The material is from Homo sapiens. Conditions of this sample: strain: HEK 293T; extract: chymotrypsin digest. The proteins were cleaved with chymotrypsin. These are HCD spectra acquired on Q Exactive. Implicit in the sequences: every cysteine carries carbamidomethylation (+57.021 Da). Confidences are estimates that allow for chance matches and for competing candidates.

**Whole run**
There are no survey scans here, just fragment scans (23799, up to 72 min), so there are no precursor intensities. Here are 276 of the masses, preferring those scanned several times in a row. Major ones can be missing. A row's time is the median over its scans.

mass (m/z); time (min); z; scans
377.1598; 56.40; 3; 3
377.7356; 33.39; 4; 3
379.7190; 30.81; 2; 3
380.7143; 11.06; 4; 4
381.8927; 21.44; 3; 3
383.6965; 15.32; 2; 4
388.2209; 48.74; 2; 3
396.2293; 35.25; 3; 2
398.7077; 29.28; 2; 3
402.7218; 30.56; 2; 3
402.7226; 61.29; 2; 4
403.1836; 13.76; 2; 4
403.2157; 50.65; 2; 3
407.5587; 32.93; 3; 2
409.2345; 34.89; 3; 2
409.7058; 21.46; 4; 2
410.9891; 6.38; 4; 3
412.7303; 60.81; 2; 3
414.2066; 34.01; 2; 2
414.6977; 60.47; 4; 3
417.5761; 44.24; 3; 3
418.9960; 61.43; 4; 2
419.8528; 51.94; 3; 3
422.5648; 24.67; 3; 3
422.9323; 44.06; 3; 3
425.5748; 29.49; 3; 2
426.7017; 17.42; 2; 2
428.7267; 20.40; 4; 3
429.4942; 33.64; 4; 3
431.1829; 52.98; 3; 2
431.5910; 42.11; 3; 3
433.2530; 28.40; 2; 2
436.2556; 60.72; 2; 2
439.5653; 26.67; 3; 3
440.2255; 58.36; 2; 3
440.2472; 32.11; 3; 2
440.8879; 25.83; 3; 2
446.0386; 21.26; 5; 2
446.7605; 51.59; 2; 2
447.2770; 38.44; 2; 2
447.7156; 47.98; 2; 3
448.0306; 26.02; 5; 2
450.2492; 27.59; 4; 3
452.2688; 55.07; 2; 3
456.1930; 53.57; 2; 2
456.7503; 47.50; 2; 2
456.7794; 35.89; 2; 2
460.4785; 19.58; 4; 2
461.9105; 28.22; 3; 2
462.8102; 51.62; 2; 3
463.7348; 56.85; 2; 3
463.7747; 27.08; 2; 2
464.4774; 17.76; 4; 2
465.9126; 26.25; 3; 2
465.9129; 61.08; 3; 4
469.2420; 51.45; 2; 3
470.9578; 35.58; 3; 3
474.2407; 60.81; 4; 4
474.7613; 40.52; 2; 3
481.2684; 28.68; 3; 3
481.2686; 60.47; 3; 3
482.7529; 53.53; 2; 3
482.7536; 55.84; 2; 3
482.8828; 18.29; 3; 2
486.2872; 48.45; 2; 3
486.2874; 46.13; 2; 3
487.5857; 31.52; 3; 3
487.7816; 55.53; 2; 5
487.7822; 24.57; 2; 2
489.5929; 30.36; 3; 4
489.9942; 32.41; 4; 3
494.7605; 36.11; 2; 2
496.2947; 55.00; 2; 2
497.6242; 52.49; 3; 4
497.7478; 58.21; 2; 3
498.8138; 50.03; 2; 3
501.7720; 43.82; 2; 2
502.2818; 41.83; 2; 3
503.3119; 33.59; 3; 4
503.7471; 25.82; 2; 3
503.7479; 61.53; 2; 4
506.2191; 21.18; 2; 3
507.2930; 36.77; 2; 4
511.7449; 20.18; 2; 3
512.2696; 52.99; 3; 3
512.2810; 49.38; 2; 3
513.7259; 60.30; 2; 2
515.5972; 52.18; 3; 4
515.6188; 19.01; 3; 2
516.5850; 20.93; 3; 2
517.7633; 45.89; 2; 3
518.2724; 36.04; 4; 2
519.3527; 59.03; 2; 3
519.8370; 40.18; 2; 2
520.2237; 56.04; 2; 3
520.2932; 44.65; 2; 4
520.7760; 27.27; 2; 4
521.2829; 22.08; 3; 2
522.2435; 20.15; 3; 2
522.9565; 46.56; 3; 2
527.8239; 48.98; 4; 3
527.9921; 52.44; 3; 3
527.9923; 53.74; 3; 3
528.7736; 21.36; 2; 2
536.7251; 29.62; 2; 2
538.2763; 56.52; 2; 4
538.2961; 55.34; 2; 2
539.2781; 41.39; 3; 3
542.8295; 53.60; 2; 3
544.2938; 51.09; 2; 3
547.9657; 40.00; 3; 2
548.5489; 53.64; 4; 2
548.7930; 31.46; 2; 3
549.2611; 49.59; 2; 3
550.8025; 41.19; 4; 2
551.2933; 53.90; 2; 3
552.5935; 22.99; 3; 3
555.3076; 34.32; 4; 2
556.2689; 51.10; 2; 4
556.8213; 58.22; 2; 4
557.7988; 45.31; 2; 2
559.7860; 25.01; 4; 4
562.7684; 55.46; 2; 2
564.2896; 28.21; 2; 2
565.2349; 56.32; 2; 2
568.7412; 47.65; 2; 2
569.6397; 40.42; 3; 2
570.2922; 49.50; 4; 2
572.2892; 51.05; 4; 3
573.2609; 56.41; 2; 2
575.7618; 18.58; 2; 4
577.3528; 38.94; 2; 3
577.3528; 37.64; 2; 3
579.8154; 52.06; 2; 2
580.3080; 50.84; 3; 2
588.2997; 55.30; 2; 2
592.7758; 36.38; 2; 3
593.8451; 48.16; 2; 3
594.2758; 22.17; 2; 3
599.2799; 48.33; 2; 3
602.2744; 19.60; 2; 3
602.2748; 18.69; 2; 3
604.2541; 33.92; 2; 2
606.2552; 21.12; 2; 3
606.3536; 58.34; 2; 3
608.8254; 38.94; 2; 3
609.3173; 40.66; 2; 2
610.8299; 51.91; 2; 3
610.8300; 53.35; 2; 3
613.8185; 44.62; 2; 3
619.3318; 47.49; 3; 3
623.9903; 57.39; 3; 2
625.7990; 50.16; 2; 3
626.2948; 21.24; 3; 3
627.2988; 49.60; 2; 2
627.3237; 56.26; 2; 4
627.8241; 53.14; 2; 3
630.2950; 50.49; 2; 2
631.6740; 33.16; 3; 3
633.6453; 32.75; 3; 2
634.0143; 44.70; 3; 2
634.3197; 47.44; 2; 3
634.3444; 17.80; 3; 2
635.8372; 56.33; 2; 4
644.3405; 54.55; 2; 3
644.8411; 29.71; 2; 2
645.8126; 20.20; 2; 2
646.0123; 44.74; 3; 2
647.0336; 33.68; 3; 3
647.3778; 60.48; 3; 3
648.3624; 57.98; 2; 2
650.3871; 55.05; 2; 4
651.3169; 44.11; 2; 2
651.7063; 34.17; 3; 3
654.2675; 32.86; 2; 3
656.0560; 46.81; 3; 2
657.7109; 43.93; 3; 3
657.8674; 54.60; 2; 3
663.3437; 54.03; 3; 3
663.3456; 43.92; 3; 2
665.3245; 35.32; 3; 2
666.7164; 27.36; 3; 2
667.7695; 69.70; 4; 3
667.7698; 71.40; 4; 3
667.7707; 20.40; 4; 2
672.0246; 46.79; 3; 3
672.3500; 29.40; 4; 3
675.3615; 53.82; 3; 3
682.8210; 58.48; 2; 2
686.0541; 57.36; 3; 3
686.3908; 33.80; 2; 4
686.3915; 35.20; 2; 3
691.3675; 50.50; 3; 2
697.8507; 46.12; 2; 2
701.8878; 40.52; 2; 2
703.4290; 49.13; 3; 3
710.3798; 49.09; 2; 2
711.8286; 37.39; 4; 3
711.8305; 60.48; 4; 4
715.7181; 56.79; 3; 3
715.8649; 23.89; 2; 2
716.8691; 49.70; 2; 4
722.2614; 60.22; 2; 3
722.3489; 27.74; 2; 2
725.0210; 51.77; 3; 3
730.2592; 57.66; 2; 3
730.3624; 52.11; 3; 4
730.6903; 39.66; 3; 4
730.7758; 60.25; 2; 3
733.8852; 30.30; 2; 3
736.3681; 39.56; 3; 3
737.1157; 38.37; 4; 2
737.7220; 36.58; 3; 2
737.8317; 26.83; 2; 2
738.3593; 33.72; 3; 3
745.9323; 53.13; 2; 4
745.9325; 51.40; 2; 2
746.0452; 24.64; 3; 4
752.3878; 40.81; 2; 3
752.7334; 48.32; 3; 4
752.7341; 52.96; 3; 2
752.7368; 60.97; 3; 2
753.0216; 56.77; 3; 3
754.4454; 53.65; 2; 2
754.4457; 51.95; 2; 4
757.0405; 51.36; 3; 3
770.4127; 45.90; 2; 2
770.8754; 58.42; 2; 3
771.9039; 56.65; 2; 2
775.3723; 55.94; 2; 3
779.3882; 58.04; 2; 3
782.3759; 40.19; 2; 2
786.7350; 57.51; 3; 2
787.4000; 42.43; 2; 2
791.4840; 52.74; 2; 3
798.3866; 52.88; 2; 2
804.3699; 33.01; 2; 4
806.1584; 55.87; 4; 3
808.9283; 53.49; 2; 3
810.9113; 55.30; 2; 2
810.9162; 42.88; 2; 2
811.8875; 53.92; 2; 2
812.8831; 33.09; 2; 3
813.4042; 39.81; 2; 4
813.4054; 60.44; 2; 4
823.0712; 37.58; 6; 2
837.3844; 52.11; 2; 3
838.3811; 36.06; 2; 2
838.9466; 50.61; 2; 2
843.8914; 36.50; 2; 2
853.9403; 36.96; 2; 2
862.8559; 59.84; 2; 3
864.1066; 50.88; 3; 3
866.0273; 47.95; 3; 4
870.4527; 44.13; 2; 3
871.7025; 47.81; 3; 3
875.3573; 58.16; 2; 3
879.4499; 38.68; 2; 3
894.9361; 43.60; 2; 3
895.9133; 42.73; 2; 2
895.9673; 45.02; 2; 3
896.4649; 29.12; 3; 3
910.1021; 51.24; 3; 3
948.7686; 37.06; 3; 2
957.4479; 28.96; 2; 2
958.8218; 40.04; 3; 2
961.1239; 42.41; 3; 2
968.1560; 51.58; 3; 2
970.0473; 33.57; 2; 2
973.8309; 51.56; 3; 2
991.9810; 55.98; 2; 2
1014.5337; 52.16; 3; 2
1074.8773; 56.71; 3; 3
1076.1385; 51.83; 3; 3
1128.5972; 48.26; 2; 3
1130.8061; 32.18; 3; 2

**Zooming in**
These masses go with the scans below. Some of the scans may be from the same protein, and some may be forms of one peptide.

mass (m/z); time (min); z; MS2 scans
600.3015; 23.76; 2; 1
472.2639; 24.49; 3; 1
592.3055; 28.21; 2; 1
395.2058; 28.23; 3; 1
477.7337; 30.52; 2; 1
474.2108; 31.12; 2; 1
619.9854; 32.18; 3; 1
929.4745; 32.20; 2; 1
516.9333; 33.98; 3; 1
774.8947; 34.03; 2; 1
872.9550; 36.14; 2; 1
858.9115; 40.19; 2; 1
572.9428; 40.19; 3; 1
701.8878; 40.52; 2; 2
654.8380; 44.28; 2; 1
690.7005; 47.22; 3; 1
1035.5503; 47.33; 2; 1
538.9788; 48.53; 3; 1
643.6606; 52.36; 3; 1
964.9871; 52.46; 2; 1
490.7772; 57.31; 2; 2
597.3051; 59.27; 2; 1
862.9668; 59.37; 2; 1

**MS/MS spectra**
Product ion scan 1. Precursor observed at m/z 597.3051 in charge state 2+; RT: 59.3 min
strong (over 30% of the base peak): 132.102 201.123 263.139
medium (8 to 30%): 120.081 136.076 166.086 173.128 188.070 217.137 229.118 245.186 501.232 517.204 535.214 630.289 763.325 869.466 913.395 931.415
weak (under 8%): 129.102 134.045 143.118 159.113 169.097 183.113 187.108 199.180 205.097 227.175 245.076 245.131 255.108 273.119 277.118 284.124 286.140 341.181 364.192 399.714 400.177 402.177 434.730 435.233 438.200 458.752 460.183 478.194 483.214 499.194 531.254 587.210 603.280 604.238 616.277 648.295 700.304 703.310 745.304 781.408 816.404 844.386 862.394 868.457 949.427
Peptide: DLGGGTFDVSIL [50%]; else DLGGGTFDVSLL [50%]
Leucine and isoleucine cannot be told apart here.
Protein: Heat shock 70 kDa protein 1A (HSPA1A, P0DMV8) (or a close relative)
Explained peaks for the first candidate:
mz,ion
120.081,imm F
132.102,y1
159.113,int. VS-CO
169.097,int. VS-H2O
187.108,int. VS
201.123,a2
227.175,y2-H2O
229.118,b2
245.186,y2
273.119,int. GGGT
286.140,b3
501.232,b6
630.289,b7-H2O
648.295,b7
763.325,b8
844.386,b9-H2O
862.394,b9
931.415,b10-H2O
949.427,b10

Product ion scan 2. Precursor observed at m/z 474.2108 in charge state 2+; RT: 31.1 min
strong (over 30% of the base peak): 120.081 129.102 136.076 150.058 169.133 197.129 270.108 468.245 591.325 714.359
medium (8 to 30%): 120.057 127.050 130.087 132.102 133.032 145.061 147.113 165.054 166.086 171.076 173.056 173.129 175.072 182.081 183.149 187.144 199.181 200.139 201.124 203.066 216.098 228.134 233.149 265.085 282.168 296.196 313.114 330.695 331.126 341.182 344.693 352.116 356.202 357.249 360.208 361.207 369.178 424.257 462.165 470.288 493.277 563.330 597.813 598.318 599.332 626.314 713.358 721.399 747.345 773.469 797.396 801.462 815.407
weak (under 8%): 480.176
Peptide: GDPVVQSDM [99%]
Protein: Heat shock 70 kDa protein 1A (HSPA1A, P0DMV8)
Explained peaks:
mz,ion
145.061,a2
150.058,y1
173.056,b2
265.085,y2
270.108,b3
296.196,int. PVV
313.114,int. QSD-H2O
331.126,int. QSD
341.182,a4
352.116,y3
369.178,b4
424.257,int. PVVQ
462.165,y4-H2O
468.245,b5
480.176,y4
626.314,int. PVVQSD

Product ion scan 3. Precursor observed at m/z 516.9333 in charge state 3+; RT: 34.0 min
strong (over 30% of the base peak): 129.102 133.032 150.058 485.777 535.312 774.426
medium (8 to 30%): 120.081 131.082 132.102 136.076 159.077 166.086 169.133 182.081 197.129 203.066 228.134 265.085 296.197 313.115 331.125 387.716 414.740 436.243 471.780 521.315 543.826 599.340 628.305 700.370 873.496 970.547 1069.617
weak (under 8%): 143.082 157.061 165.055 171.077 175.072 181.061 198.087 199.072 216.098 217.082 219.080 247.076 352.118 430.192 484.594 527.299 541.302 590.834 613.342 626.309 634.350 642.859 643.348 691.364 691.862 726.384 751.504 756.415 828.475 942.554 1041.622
Compared with scan 2, the neutral mass is about 601.37 Da heavier. Recurring here: scan 2's y1, y2 and y3. Moved by the same mass: that scan's b2 to 774.426 (b7 here), b4 to 970.547 (b9 here), b5 to 1069.617 (b10 here).
Peptide: IGRKFGDPVVQSDM [99%]
Protein: Heat shock 70 kDa protein 1A (HSPA1A, P0DMV8)
Explained peaks:
mz,ion
120.081,imm F
150.058,y1
169.133,int. PV-CO
175.072,int. SD-CO
197.129,int. PV
198.087,int. QS-H2O
203.066,int. SD
216.098,int. QS
228.134,int. VQ
247.076,y2-H2O
265.085,y2
296.197,int. PVV
313.115,int. QSD-H2O
331.125,int. QSD
352.118,y3
387.716,b7(2+)
430.192,int. VQSD
436.243,b8(2+)
485.777,b9(2+)
535.312,b10(2+)
599.340,b11(2+)
642.859,b12(2+)
691.364,b13-H2O(2+)
691.862,b13-NH3(2+)
700.370,b13(2+)
756.415,b7-H2O
774.426,b7
942.554,a9
970.547,b9
1041.622,a10
1069.617,b10

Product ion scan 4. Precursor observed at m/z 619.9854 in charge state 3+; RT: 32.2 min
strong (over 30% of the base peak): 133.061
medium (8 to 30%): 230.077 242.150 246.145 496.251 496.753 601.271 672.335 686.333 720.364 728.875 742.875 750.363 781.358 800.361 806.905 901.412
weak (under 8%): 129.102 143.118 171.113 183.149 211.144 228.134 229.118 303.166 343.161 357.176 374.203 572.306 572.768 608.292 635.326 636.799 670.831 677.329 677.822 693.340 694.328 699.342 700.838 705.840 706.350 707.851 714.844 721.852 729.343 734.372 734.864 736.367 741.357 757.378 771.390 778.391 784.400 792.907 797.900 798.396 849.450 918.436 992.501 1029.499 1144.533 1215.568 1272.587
Peptide: NDSQRQATKDAGVIAGLN [99%]
Protein: Heat shock 70 kDa protein 1A (HSPA1A, P0DMV8) (or a close relative)
Explained peaks:
mz,ion
133.061,y1
143.118,int. GL-CO
171.113,int. GL
228.134,y2-H2O
229.118,y2-NH3
230.077,b2
242.150,int. IAG
246.145,y2
303.166,y3
343.161,int. DAGV
357.176,y4-NH3
374.203,y4
572.768,b10(2+)
601.271,b5
608.292,b11(2+)
636.799,b12(2+)
677.329,b13-H2O(2+)
677.822,b13-NH3(2+)
686.333,b13(2+)
742.875,b14(2+)
778.391,b15(2+)
797.900,b16-H2O(2+)
798.396,b16-NH3(2+)
800.361,b7
806.905,b16(2+)
901.412,b8
1029.499,b9
1144.533,b10
1215.568,b11
1272.587,b12

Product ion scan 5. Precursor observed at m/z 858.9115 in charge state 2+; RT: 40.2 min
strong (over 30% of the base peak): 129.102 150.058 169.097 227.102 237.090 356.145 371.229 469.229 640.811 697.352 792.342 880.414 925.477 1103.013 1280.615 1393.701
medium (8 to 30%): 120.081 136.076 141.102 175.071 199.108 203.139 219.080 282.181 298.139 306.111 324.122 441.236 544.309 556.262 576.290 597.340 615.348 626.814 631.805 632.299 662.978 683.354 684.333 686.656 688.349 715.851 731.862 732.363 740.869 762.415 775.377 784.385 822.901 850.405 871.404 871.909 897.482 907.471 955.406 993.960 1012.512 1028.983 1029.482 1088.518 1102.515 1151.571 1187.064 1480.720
Peptide: KGETKAFYPEEISSM [99%]
Protein: Heat shock 70 kDa protein 1A (HSPA1A, P0DMV8)
Explained peaks:
mz,ion
120.081,imm F
136.076,imm Y
150.058,y1
169.097,b2-NH3
175.071,int. SS
199.108,int. PE-CO
219.080,y2-H2O
227.102,int. PE
237.090,y2
298.139,b3-NH3
306.111,y3-H2O
324.122,y3
356.145,int. PEE
469.229,int. PEEI
544.309,b5
556.262,int. PEEIS
576.290,b10(2+)
597.340,b6-H2O
615.348,b6
631.805,b11-H2O(2+)
632.299,b11-NH3(2+)
640.811,b11(2+)
688.349,b12-H2O(2+)
697.352,b12(2+)
731.862,b13-H2O(2+)
732.363,b13-NH3(2+)
740.869,b13(2+)
762.415,b7
775.377,b14-H2O(2+)
784.385,b14(2+)
792.342,y7
850.405,precursor-NH3(2+)
897.482,a8
907.471,b8-H2O
925.477,b8
955.406,y8
1151.571,b10
1280.615,b11
1393.701,b12
1480.720,b13

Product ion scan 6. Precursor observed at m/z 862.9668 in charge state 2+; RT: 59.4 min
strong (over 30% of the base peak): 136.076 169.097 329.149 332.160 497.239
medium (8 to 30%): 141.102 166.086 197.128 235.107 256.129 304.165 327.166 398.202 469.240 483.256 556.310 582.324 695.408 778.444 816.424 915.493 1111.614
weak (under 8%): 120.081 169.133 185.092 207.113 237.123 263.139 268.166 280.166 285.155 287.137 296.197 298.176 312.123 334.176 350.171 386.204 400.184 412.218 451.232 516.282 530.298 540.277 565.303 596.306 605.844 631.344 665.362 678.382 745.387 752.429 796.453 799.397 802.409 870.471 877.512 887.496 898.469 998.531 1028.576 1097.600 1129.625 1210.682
Peptide: LGYPVTNAVITVPAYF [99%]
Protein: Heat shock 70 kDa protein 1A (HSPA1A, P0DMV8)
Explained peaks:
mz,ion
120.081,imm F
136.076,imm Y
141.102,int. PA-CO
166.086,y1
169.097,int. PA
169.133,int. PV-CO
197.128,int. PV
207.113,int. AY-CO
235.107,int. AY
268.166,int. VPA
280.166,int. PVT-H2O
285.155,int. NAV
287.137,int. TNA
298.176,int. PVT
329.149,y2
332.160,int. PAY
334.176,b3
386.204,int. VTNA
400.184,y3
412.218,int. PVTN
483.256,int. PVTNA
497.239,y4
530.298,b5
582.324,int. PVTNAV
596.306,y5
631.344,b6
745.387,b7
799.397,b8-NH3
816.424,b8
887.496,a9
898.469,b9-NH3
915.493,b9
1028.576,b10
1111.614,b11-H2O
1129.625,b11
1210.682,b12-H2O

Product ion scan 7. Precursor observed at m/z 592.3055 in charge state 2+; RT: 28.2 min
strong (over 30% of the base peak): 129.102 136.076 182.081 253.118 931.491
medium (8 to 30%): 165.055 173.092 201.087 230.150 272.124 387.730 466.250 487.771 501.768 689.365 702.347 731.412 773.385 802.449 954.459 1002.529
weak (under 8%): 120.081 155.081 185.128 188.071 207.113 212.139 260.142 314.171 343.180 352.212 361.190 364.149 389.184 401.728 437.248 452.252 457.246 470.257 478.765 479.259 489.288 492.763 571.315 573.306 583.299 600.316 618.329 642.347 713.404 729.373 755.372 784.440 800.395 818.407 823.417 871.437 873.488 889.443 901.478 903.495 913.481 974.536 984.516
Peptide: TKMKEIAEAY [99%]
Protein: Heat shock 70 kDa protein 1A (HSPA1A, P0DMV8) (or a close relative)
Explained peaks:
mz,ion
136.076,imm Y
173.092,int. AE-CO
182.081,y1
185.128,int. IA
201.087,int. AE
212.139,b2-H2O
230.150,b2
253.118,y2
260.142,int. KM
272.124,int. AEA
314.171,int. EIA
343.180,b3-H2O
361.190,b3
364.149,y3-H2O
389.184,int. MKE
401.728,b7(2+)
457.246,b8-H2O(2+)
466.250,b8(2+)
489.288,b4
492.763,b9-H2O(2+)
501.768,b9(2+)
583.299,precursor-H2O(2+)
600.316,b5-H2O
618.329,b5
713.404,b6-H2O
731.412,b6
784.440,b7-H2O
802.449,b7
823.417,y7
903.495,a8
913.481,b8-H2O
931.491,b8
954.459,y8
974.536,a9
984.516,b9-H2O
1002.529,b9

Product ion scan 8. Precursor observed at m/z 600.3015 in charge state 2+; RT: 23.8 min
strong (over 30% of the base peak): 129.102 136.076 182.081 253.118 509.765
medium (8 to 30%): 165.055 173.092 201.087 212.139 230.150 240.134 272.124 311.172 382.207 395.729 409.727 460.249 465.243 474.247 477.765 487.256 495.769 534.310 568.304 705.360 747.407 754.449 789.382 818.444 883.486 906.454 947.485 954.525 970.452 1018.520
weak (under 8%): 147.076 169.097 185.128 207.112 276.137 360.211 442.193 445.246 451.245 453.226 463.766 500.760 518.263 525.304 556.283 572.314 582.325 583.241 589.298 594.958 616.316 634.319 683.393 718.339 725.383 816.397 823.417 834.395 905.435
Against scan 7, this peptide measures about 15.99 Da heavier. Recurring here: scan 7's b2, y1, y2 and y7. Moved by the same mass, divided by the ion's charge: scan 7's b5 to 634.319, b6 to 747.407, b7 to 818.444, b7(2+) to 409.727, b8 to 947.485.
Peptide: TKM[Oxidation]KEIAEAY [99%]
Protein: Heat shock 70 kDa protein 1A (HSPA1A, P0DMV8) (or a close relative)
Explained peaks:
mz,ion
136.076,imm Y
173.092,int. AE-CO
182.081,y1
185.128,int. IA
201.087,int. AE
212.139,b2-H2O
230.150,b2
253.118,y2
272.124,int. AEA
276.137,int. KM[Oxidation]
409.727,b7(2+)
465.243,b8-H2O(2+)
474.247,b8(2+)
500.760,b9-H2O(2+)
509.765,b9(2+)
518.263,int. M[Oxidation]KEI
568.304,precursor-CH4SO(2+)
616.316,b5-H2O
634.319,b5
747.407,b6
754.449,b7-CH4SO
818.444,b7
823.417,y7
883.486,b8-CH4SO
906.454,y8-CH4SO
947.485,b8
954.525,b9-CH4SO
970.452,y8
1018.520,b9

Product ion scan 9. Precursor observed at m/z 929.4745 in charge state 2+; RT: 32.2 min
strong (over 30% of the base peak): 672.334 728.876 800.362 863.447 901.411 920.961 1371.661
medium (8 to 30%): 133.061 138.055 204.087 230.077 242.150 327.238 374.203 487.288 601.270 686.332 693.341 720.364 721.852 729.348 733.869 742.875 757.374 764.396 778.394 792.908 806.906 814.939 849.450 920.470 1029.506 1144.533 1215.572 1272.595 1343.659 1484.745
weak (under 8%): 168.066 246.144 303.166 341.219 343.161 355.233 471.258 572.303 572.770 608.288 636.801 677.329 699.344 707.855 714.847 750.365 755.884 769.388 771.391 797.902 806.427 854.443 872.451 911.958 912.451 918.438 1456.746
Same neutral mass as scan 4, at another charge and at about the same time. Recurring here: scan 4's b13(2+), b14(2+), b15(2+), b16(2+), y1, y2, y3 and y4.
Peptide: NDSQRQATKDAGVIAGLN [99%]
Protein: Heat shock 70 kDa protein 1A (HSPA1A, P0DMV8) (or a close relative)
Explained peaks:
mz,ion
133.061,y1
230.077,b2
242.150,int. IAG
246.144,y2
303.166,y3
341.219,int. AGVI
343.161,int. DAGV
355.233,int. IAGL
374.203,y4
487.288,y5
572.770,b10(2+)
601.270,b5
608.288,b11(2+)
636.801,b12(2+)
677.329,b13-H2O(2+)
686.332,b13(2+)
733.869,b14-H2O(2+)
742.875,b14(2+)
769.388,b15-H2O(2+)
778.394,b15(2+)
797.902,b16-H2O(2+)
800.362,b7
806.427,y16-NH3(2+)
806.906,b16(2+)
814.939,y16(2+)
854.443,b17-H2O(2+)
863.447,b17(2+)
872.451,y17(2+)
901.411,b8
920.470,precursor-H2O(2+)
920.961,precursor-NH3(2+)
1029.506,b9
1144.533,b10
1215.572,b11
1272.595,b12
1343.659,a13
1371.661,b13
1456.746,a14
1484.745,b14

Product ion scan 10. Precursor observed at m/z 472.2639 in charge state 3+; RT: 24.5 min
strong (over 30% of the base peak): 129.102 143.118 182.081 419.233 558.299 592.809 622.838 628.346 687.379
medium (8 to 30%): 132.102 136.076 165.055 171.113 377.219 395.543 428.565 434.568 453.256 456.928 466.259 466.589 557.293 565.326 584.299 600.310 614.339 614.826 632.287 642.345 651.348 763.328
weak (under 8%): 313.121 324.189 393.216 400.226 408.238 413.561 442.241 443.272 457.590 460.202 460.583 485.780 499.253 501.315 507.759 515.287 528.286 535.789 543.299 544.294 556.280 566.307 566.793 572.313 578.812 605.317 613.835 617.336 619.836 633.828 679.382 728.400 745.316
Peptide: GLDRTGKGERNVL [99%]
Protein: Heat shock 70 kDa protein 1A (HSPA1A, P0DMV8)
Explained peaks:
mz,ion
132.102,y1
143.118,a2
171.113,b2
377.219,y10(3+)
393.216,b8(2+)
408.238,y7(2+)
442.241,b4
443.272,int. RTGK
453.256,y12(3+)
466.259,precursor-H2O(3+)
466.589,precursor-NH3(3+)
501.315,y4
535.789,b10(2+)
565.326,y10(2+)
572.313,a6
584.299,b11-NH3(2+)
592.809,b11(2+)
600.310,b6
613.835,y11-H2O(2+)
622.838,y11(2+)
633.828,b12-NH3(2+)
642.345,b12(2+)
679.382,y12(2+)
687.379,y6
728.400,b7

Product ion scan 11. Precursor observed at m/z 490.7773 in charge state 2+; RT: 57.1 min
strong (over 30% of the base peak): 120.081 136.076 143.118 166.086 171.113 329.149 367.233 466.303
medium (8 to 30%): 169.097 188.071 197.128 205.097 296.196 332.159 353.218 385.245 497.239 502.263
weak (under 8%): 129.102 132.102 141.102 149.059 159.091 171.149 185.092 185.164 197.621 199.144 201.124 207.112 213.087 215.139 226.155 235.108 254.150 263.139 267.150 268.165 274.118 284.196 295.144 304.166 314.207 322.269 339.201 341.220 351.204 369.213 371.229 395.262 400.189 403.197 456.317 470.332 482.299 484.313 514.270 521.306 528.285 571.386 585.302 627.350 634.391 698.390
Compared with scan 6, the neutral mass is about 744.38 Da lighter. The peaks in common include that scan's y1, y2, y3 and y4. Shifted by that mass: scan 6's b9 to 171.113 (b2 here), b10 to 284.196 (b3 here), b11 to 385.245 (b4 here).
Peptide: AVITVPAYF [99%]
Protein: Heat shock 70 kDa protein 1A (HSPA1A, P0DMV8) (or a close relative)
Explained peaks:
mz,ion
120.081,imm F
136.076,imm Y
141.102,int. PA-CO
143.118,a2
166.086,y1
169.097,int. PA
171.113,b2
197.128,int. VP
201.124,int. TV
207.112,int. AY-CO
215.139,int. IT
235.108,int. AY
268.165,int. VPA
284.196,b3
296.196,int. VIT-H2O
314.207,int. VIT
329.149,y2
332.159,int. PAY
367.233,b4-H2O
369.213,int. TVPA
385.245,b4
400.189,y3
456.317,a5
466.303,b5-H2O
484.313,b5
497.239,y4
634.391,b7-H2O

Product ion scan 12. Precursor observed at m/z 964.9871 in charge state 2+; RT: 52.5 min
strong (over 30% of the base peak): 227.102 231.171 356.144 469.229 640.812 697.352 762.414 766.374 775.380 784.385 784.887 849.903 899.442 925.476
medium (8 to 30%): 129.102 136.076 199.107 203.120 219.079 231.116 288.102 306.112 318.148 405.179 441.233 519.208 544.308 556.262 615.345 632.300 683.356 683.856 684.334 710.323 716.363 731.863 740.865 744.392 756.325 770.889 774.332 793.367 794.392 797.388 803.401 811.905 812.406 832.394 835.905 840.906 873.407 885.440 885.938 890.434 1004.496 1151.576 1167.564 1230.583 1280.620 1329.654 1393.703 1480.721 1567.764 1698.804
Compared with scan 5, this peptide measures about 212.15 Da heavier. The peaks in common include scan 5's b10, b11, b11(2+), b12, b12(2+), b13, b13(2+) and b14(2+). Moved by the same mass: that scan's y7 to 1004.496 (y9 here), y8 to 1167.564 (y10 here).
Peptide: KGETKAFYPEEISSMVL [99%]
Protein: Heat shock 70 kDa protein 1A (HSPA1A, P0DMV8)
Explained peaks:
mz,ion
136.076,imm Y
199.107,int. PE-CO
203.120,int. MV-CO
219.079,int. SM
227.102,int. PE
231.116,int. MV
231.171,y2
288.102,int. SSM-H2O
306.112,int. SSM
318.148,int. SMV
356.144,int. PEE
405.179,int. SSMV
469.229,int. PEEI
519.208,int. YPEE
544.308,b5
556.262,int. PEEIS
615.345,b6
632.300,b11-NH3(2+)
640.812,b11(2+)
697.352,b12(2+)
731.863,b13-H2O(2+)
740.865,b13(2+)
762.414,b7
775.380,b14-H2O(2+)
784.385,b14(2+)
784.887,b14(2+) iso1
840.906,b15-H2O(2+)
849.903,b15(2+)
890.434,b16-H2O(2+)
899.442,b16(2+)
925.476,b8
1004.496,y9
1151.576,b10
1167.564,y10
1280.620,b11
1393.703,b12
1480.721,b13
1567.764,b14
1698.804,b15

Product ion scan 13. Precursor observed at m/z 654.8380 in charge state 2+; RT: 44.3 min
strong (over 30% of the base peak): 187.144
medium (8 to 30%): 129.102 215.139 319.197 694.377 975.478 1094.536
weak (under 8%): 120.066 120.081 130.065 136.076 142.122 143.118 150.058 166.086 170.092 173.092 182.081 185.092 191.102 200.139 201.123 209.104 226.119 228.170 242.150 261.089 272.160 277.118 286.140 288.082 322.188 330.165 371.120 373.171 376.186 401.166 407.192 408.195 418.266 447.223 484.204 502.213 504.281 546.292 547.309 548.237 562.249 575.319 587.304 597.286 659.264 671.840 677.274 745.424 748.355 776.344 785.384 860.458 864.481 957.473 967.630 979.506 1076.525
Peptide: TIDDGIFEVKAT [99%]
Protein: Heat shock 70 kDa protein 1A (HSPA1A, P0DMV8) (or a close relative)
Explained peaks:
mz,ion
120.066,y1
120.081,imm F
173.092,y2-H2O
187.144,a2
191.102,y2
200.139,int. KA
215.139,b2
228.170,int. VK
277.118,int. FE
286.140,int. DGI
288.082,int. DDG
319.197,y3
330.165,b3
376.186,int. FEV
401.166,int. IDDG
418.266,y4
447.223,int. GIFE
484.204,b5-H2O
502.213,b5
504.281,int. FEVK
547.309,y5
597.286,b6-H2O
694.377,y6
864.481,y8
979.506,y9
1076.525,y10-H2O
1094.536,y10

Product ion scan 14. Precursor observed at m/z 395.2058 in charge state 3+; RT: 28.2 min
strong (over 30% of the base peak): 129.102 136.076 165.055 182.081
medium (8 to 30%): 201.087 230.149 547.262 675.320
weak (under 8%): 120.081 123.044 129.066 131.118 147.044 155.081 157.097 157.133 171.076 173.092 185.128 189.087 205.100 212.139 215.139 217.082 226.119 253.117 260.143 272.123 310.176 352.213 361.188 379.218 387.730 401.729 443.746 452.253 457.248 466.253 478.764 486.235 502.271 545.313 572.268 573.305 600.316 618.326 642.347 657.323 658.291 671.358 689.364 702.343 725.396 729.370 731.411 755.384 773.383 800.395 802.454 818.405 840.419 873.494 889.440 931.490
Same neutral mass as scan 7, at another charge and at about the same time. Recurring here: scan 7's b5, b6, b7, b7(2+), b8, b8(2+), y1 and y2.
Peptide: TKMKEIAEAY [99%]
Protein: Heat shock 70 kDa protein 1A (HSPA1A, P0DMV8) (or a close relative)
Explained peaks:
mz,ion
136.076,imm Y
157.133,int. IA-CO
173.092,int. AE-CO
182.081,y1
185.128,int. IA
201.087,int. AE
212.139,b2-H2O
230.149,b2
253.117,y2
260.143,int. KM
272.123,int. AEA
361.188,b3
401.729,b7(2+)
457.248,b8-H2O(2+)
466.253,b8(2+)
502.271,int. MKEI
600.316,b5-H2O
618.326,b5
731.411,b6
802.454,b7
931.490,b8

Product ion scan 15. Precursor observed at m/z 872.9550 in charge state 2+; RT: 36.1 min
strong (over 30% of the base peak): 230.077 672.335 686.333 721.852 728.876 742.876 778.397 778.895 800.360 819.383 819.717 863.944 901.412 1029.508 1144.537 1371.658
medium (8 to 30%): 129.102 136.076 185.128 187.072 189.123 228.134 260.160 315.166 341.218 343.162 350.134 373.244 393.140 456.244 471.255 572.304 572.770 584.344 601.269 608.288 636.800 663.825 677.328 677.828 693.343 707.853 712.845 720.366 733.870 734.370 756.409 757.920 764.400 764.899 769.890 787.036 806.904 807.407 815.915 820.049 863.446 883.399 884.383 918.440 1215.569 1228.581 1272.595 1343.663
Peptide: NDSQRQATKDAGVIAGL via the M+1 peak [99%]
Protein: Heat shock 70 kDa protein 1A (HSPA1A, P0DMV8) (or a close relative)
Explained peaks:
mz,ion
185.128,int. IA
187.072,int. DA
189.123,y2
228.134,int. AGV
230.077,b2
260.160,y3
315.166,int. KDA
341.218,int. AGVI
343.162,int. DAGV
373.244,y4
572.770,b10(2+)
601.269,b5
608.288,b11(2+)
636.800,b12(2+)
677.328,b13-H2O(2+)
677.828,b13-H2O(2+) iso1
686.333,b13(2+)
733.870,b14-H2O(2+)
734.370,b14-H2O(2+) iso1
742.876,b14(2+)
757.920,y15(2+)
778.397,b15(2+)
778.895,b15(2+) iso1
800.360,b7
806.904,b16(2+)
807.407,b16(2+) iso1
863.446,precursor-H2O(2+)
863.944,precursor-NH3(2+)
883.399,b8-H2O
884.383,b8-NH3
901.412,b8
1029.508,b9
1144.537,b10
1215.569,b11
1272.595,b12
1343.663,a13
1371.658,b13

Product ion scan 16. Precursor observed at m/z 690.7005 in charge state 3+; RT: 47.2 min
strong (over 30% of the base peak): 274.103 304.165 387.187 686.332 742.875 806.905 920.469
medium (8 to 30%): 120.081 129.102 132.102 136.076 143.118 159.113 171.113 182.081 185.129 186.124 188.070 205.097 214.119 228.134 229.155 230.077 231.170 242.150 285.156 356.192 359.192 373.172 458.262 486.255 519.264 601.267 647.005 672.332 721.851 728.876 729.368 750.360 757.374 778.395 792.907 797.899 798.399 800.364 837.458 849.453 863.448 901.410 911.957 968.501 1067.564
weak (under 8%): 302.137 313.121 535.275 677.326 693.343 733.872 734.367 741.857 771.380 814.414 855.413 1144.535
Compared with scan 9, the neutral mass is about 212.15 Da heavier. Shared peaks include scan 9's b7, b8, b10, b13(2+), b14(2+), b15(2+), b16(2+) and b17(2+).
Peptide: NDSQRQATKDAGVIAGLNVL [99%]
Protein: Heat shock 70 kDa protein 1A (HSPA1A, P0DMV8) (or a close relative)
Explained peaks:
mz,ion
132.102,y1
228.134,int. AGV
230.077,b2
231.170,y2
242.150,int. IAG
285.156,int. GLN
356.192,int. AGLN
601.267,b5
677.326,b13-H2O(2+)
686.332,b13(2+)
733.872,b14-H2O(2+)
734.367,b14-NH3(2+)
742.875,b14(2+)
778.395,b15(2+)
797.899,b16-H2O(2+)
798.399,b16-NH3(2+)
800.364,b7
806.905,b16(2+)
863.448,b17(2+)
901.410,b8
911.957,b18-NH3(2+)
920.469,b18(2+)
1144.535,b10

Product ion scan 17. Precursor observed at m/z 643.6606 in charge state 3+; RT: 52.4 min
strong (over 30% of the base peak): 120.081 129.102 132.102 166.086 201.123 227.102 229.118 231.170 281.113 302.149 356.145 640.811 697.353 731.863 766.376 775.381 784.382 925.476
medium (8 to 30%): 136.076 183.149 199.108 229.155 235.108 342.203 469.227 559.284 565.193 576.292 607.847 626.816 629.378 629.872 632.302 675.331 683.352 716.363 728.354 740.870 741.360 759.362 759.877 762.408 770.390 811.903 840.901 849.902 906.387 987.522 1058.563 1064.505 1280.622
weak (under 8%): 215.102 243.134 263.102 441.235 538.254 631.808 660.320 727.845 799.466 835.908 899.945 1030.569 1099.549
The same neutral mass as scan 12, in a different charge state and at about the same time. Recurring here: scan 12's b8, b11, b11(2+), b12(2+), b13(2+), b14(2+), b15(2+) and y2.
Peptide: KGETKAFYPEEISSMVL [99%]
Protein: Heat shock 70 kDa protein 1A (HSPA1A, P0DMV8)
Explained peaks:
mz,ion
120.081,imm F
132.102,y1
136.076,imm Y
199.108,int. PE-CO
201.123,int. IS
227.102,int. PE
231.170,y2
243.134,int. EI
356.145,int. PEE
469.227,int. PEEI
576.292,b10(2+)
631.808,b11-H2O(2+)
632.302,b11-NH3(2+)
640.811,b11(2+)
697.353,b12(2+)
731.863,b13-H2O(2+)
740.870,b13(2+)
762.408,b7
775.381,b14-H2O(2+)
784.382,b14(2+)
840.901,b15-H2O(2+)
849.902,b15(2+)
925.476,b8
1280.622,b11

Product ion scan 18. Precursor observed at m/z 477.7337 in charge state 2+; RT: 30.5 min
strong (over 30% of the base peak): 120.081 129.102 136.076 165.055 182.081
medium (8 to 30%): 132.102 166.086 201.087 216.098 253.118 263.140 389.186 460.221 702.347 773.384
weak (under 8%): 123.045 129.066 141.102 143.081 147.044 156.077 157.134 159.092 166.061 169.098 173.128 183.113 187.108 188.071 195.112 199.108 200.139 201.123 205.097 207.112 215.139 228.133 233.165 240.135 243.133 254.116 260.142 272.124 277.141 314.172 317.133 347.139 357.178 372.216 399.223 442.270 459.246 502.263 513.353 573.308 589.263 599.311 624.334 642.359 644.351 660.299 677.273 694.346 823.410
Against scan 14, the neutral mass is about 229.14 Da lighter. Shared peaks include scan 14's y1 and y2. Shifted by that mass: scan 14's b5 to 389.186 (b3 here), b6 to 502.263 (b4 here), b7 to 573.308 (b5 here), b8 to 702.347 (b6 here).
Peptide: MKEIAEAY [99%]
Protein: Heat shock 70 kDa protein 1A (HSPA1A, P0DMV8) (or a close relative)
Explained peaks:
mz,ion
136.076,imm Y
182.081,y1
253.118,y2
260.142,b2
272.124,int. AEA
314.172,int. EIA
389.186,b3
502.263,b4
573.308,b5
702.347,b6
773.384,b7
823.410,y7

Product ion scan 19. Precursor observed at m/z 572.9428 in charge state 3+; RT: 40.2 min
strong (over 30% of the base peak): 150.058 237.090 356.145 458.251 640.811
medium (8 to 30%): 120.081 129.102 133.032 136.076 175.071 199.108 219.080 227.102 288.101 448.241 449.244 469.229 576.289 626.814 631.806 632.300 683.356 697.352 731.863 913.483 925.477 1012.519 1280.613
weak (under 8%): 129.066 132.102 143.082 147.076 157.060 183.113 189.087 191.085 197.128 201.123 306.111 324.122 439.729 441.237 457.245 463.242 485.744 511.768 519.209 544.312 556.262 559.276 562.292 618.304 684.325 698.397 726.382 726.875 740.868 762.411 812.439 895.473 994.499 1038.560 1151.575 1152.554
Same neutral mass as scan 5, in a different charge state and at about the same time. Recurring here: scan 5's b10(2+), b11, b11(2+), b12(2+), b13(2+), y1, y2 and y3.
Peptide: KGETKAFYPEEISSM [99%]
Protein: Heat shock 70 kDa protein 1A (HSPA1A, P0DMV8)
Explained peaks:
mz,ion
120.081,imm F
136.076,imm Y
147.076,int. SS-CO
150.058,y1
157.060,int. SS-H2O
175.071,int. SS
183.113,int. IS-H2O
199.108,int. PE-CO
201.123,int. IS
219.080,y2-H2O
227.102,int. PE
237.090,y2
306.111,y3-H2O
324.122,y3
356.145,int. PEE
463.242,b8(2+)
469.229,int. PEEI
511.768,b9(2+)
519.209,int. YPEE
544.312,b5
556.262,int. PEEIS
576.289,b10(2+)
631.806,b11-H2O(2+)
632.300,b11-NH3(2+)
640.811,b11(2+)
697.352,b12(2+)
731.863,b13-H2O(2+)
740.868,b13(2+)
762.411,b7
925.477,b8
1151.575,b10
1280.613,b11

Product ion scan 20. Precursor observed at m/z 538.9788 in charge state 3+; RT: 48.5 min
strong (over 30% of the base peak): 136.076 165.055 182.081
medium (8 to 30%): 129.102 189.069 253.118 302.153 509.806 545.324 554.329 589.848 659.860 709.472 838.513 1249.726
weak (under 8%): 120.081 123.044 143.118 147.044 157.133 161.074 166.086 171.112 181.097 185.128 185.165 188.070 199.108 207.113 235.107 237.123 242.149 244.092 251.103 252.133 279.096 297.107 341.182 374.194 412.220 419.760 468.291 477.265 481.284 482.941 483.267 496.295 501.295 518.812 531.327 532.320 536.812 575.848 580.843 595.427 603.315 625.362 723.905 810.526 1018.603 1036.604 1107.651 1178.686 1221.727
Peptide: VLRIINEPTAAAIAY [99%]
Protein: Heat shock 70 kDa protein 1A (HSPA1A, P0DMV8) (or a close relative)
Explained peaks:
mz,ion
136.076,imm Y
157.133,int. AI-CO
171.112,int. PT-CO
181.097,int. PT-H2O
182.081,y1
185.128,int. AI
185.165,a2
199.108,int. PT
235.107,y2-H2O
244.092,int. NE
253.118,y2
341.182,int. PTAA
412.220,int. PTAAA
419.760,b7(2+)
468.291,b8(2+)
509.806,b9-H2O(2+)
518.812,b9(2+)
545.324,b10-H2O(2+)
554.329,b10(2+)
580.843,b11-H2O(2+)
589.848,b11(2+)
595.427,b5
625.362,b12(2+)
709.472,b6
838.513,b7
1018.603,b9-H2O
1036.604,b9
1107.651,b10
1178.686,b11
1221.727,a12
1249.726,b12

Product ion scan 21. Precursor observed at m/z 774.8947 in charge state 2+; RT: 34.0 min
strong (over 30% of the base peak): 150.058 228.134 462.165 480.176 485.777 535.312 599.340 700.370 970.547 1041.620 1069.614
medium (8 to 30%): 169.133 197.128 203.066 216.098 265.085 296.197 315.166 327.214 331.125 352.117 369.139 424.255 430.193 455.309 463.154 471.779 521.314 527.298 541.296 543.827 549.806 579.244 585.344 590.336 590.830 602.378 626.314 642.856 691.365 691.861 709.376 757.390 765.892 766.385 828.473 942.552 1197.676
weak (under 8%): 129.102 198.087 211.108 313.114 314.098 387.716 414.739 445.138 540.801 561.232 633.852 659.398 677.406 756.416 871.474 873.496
Same neutral mass as scan 3, in a different charge state and at about the same time. Recurring here: scan 3's b10, b10(2+), b11(2+), b12(2+), b13(2+), y1, y2 and y3.
Peptide: IGRKFGDPVVQSDM [99%]
Protein: Heat shock 70 kDa protein 1A (HSPA1A, P0DMV8)
Explained peaks:
mz,ion
150.058,y1
169.133,int. PV-CO
197.128,int. PV
198.087,int. QS-H2O
203.066,int. SD
216.098,int. QS
228.134,int. VQ
265.085,y2
296.197,int. PVV
313.114,int. QSD-H2O
315.166,int. VQS
327.214,b3
331.125,int. QSD
352.117,y3
387.716,b7(2+)
424.255,int. PVVQ
430.193,int. VQSD
455.309,b4
462.165,y4-H2O
463.154,y4-NH3
480.176,y4
485.777,b9(2+)
535.312,b10(2+)
561.232,y5-H2O
579.244,y5
590.336,b11-H2O(2+)
590.830,b11-NH3(2+)
599.340,b11(2+)
602.378,b5
626.314,int. PVVQSD
633.852,b12-H2O(2+)
642.856,b12(2+)
659.398,b6
691.365,b13-H2O(2+)
691.861,b13-NH3(2+)
700.370,b13(2+)
756.416,b7-H2O
765.892,precursor-H2O(2+)
766.385,precursor-NH3(2+)
871.474,b8
942.552,a9
970.547,b9
1041.620,a10
1069.614,b10
1197.676,b11

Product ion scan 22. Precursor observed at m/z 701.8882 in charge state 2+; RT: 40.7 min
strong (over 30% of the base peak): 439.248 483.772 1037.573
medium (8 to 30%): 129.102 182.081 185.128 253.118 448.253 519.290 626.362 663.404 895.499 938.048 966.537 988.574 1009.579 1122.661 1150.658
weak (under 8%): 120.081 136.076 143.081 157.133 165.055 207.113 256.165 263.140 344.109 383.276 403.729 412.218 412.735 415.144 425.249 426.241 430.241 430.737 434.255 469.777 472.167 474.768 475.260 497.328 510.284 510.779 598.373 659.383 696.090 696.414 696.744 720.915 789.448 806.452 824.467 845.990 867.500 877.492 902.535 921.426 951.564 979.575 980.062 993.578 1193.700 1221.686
Relative to scan 20, this peptide measures about 212.15 Da lighter. Recurring here: scan 20's y1 and y2. Shifted by that mass, divided by the ion's charge: scan 20's b5 to 383.276 (b3 here), b7 to 626.362 (b5 here), b9 to 824.467 (b7 here), b9(2+) to 412.735 (b7(2+) here), b10 to 895.499 (b8 here).
Peptide: RIINEPTAAAIAY [99%]
Protein: Heat shock 70 kDa protein 1A (HSPA1A, P0DMV8) (or a close relative)
Explained peaks:
mz,ion
136.076,imm Y
143.081,int. AA
157.133,int. AI-CO
182.081,y1
185.128,int. AI
253.118,y2
256.165,int. AAI
383.276,b3
403.729,b7-H2O(2+)
412.218,int. PTAAA
412.735,b7(2+)
439.248,b8-H2O(2+)
448.253,b8(2+)
474.768,b9-H2O(2+)
475.260,b9-NH3(2+)
483.772,b9(2+)
510.284,b10-H2O(2+)
510.779,b10-NH3(2+)
519.290,b10(2+)
626.362,b5
806.452,b7-H2O
824.467,b7
867.500,a8
877.492,b8-H2O
895.499,b8
966.537,b9
1009.579,a10
1037.573,b10
1122.661,a11
1150.658,b11
1193.700,a12
1221.686,b12

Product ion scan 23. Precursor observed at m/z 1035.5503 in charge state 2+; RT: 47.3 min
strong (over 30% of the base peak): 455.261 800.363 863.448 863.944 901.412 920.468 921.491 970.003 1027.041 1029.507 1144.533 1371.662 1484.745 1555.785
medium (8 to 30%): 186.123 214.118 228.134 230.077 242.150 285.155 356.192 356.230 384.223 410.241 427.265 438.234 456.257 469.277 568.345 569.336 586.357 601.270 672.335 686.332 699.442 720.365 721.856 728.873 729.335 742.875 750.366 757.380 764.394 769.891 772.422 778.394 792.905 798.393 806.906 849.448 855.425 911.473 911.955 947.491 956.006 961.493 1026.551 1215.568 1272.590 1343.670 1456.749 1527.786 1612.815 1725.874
The same neutral mass as scan 16, in a different charge state and at about the same time. Shared peaks include that scan's b8, b10, b13(2+), b14(2+), b15(2+), b16(2+), b17(2+) and b18(2+).
Peptide: NDSQRQATKDAGVIAGLNVL [99%]
Protein: Heat shock 70 kDa protein 1A (HSPA1A, P0DMV8) (or a close relative)
Explained peaks:
mz,ion
186.123,int. NV-CO
214.118,int. NV
228.134,int. LN
230.077,b2
242.150,int. IAG
285.155,int. GLN
356.192,int. AGLN
384.223,int. GLNV
586.357,y6
601.270,b5
686.332,b13(2+)
699.442,y7
742.875,b14(2+)
778.394,b15(2+)
798.393,b16-NH3(2+)
800.363,b7
806.906,b16(2+)
863.448,b17(2+)
863.944,b17(2+) iso1
901.412,b8
911.955,b18-NH3(2+)
920.468,b18(2+)
961.493,b19-NH3(2+)
970.003,b19(2+)
1026.551,precursor-H2O(2+)
1027.041,precursor-NH3(2+)
1029.507,b9
1144.533,b10
1215.568,b11
1272.590,b12
1343.670,a13
1371.662,b13
1456.749,a14
1484.745,b14
1527.786,a15
1555.785,b15
1612.815,b16
1725.874,b17

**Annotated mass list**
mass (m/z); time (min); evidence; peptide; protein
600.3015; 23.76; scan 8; TKM[Oxidation]KEIAEAY; HSPA1A (or a close relative)
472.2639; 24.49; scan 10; GLDRTGKGERNVL; HSPA1A
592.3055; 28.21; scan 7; TKMKEIAEAY; HSPA1A (or a close relative)
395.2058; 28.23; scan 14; TKMKEIAEAY; HSPA1A (or a close relative)
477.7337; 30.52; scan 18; MKEIAEAY; HSPA1A (or a close relative)
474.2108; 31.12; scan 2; GDPVVQSDM; HSPA1A
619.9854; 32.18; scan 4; NDSQRQATKDAGVIAGLN; HSPA1A (or a close relative)
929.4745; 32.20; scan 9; NDSQRQATKDAGVIAGLN; HSPA1A (or a close relative)
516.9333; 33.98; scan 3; IGRKFGDPVVQSDM; HSPA1A
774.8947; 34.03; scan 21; IGRKFGDPVVQSDM; HSPA1A
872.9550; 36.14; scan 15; NDSQRQATKDAGVIAGL via the M+1 peak; HSPA1A (or a close relative)
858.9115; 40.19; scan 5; KGETKAFYPEEISSM; HSPA1A
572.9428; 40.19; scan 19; KGETKAFYPEEISSM; HSPA1A
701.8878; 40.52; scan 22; RIINEPTAAAIAY; HSPA1A (or a close relative)
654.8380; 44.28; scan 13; TIDDGIFEVKAT; HSPA1A (or a close relative)
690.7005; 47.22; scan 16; NDSQRQATKDAGVIAGLNVL; HSPA1A (or a close relative)
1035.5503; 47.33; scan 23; NDSQRQATKDAGVIAGLNVL; HSPA1A (or a close relative)
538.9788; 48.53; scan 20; VLRIINEPTAAAIAY; HSPA1A (or a close relative)
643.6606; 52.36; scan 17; KGETKAFYPEEISSMVL; HSPA1A
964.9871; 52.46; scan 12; KGETKAFYPEEISSMVL; HSPA1A
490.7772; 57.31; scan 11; AVITVPAYF; HSPA1A (or a close relative)
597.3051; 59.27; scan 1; DLGGGTFDVSIL (I or L uncertain); HSPA1A (or a close relative)
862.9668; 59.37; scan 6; LGYPVTNAVITVPAYF; HSPA1A

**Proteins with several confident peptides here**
- Scans 1, 2, 3, 4, 5, 6, 7, 8, 9, 10, 11, 12, 13, 14, 15, 16, 17, 18, 19, 20, 21, 22 and 23: 16 peptides of Heat shock 70 kDa protein 1A (HSPA1A, P0DMV8). These scans cover residues 74-87, 108-196 and 199-222 of its 641 residues. 10 of the peptides could also come from a close relative.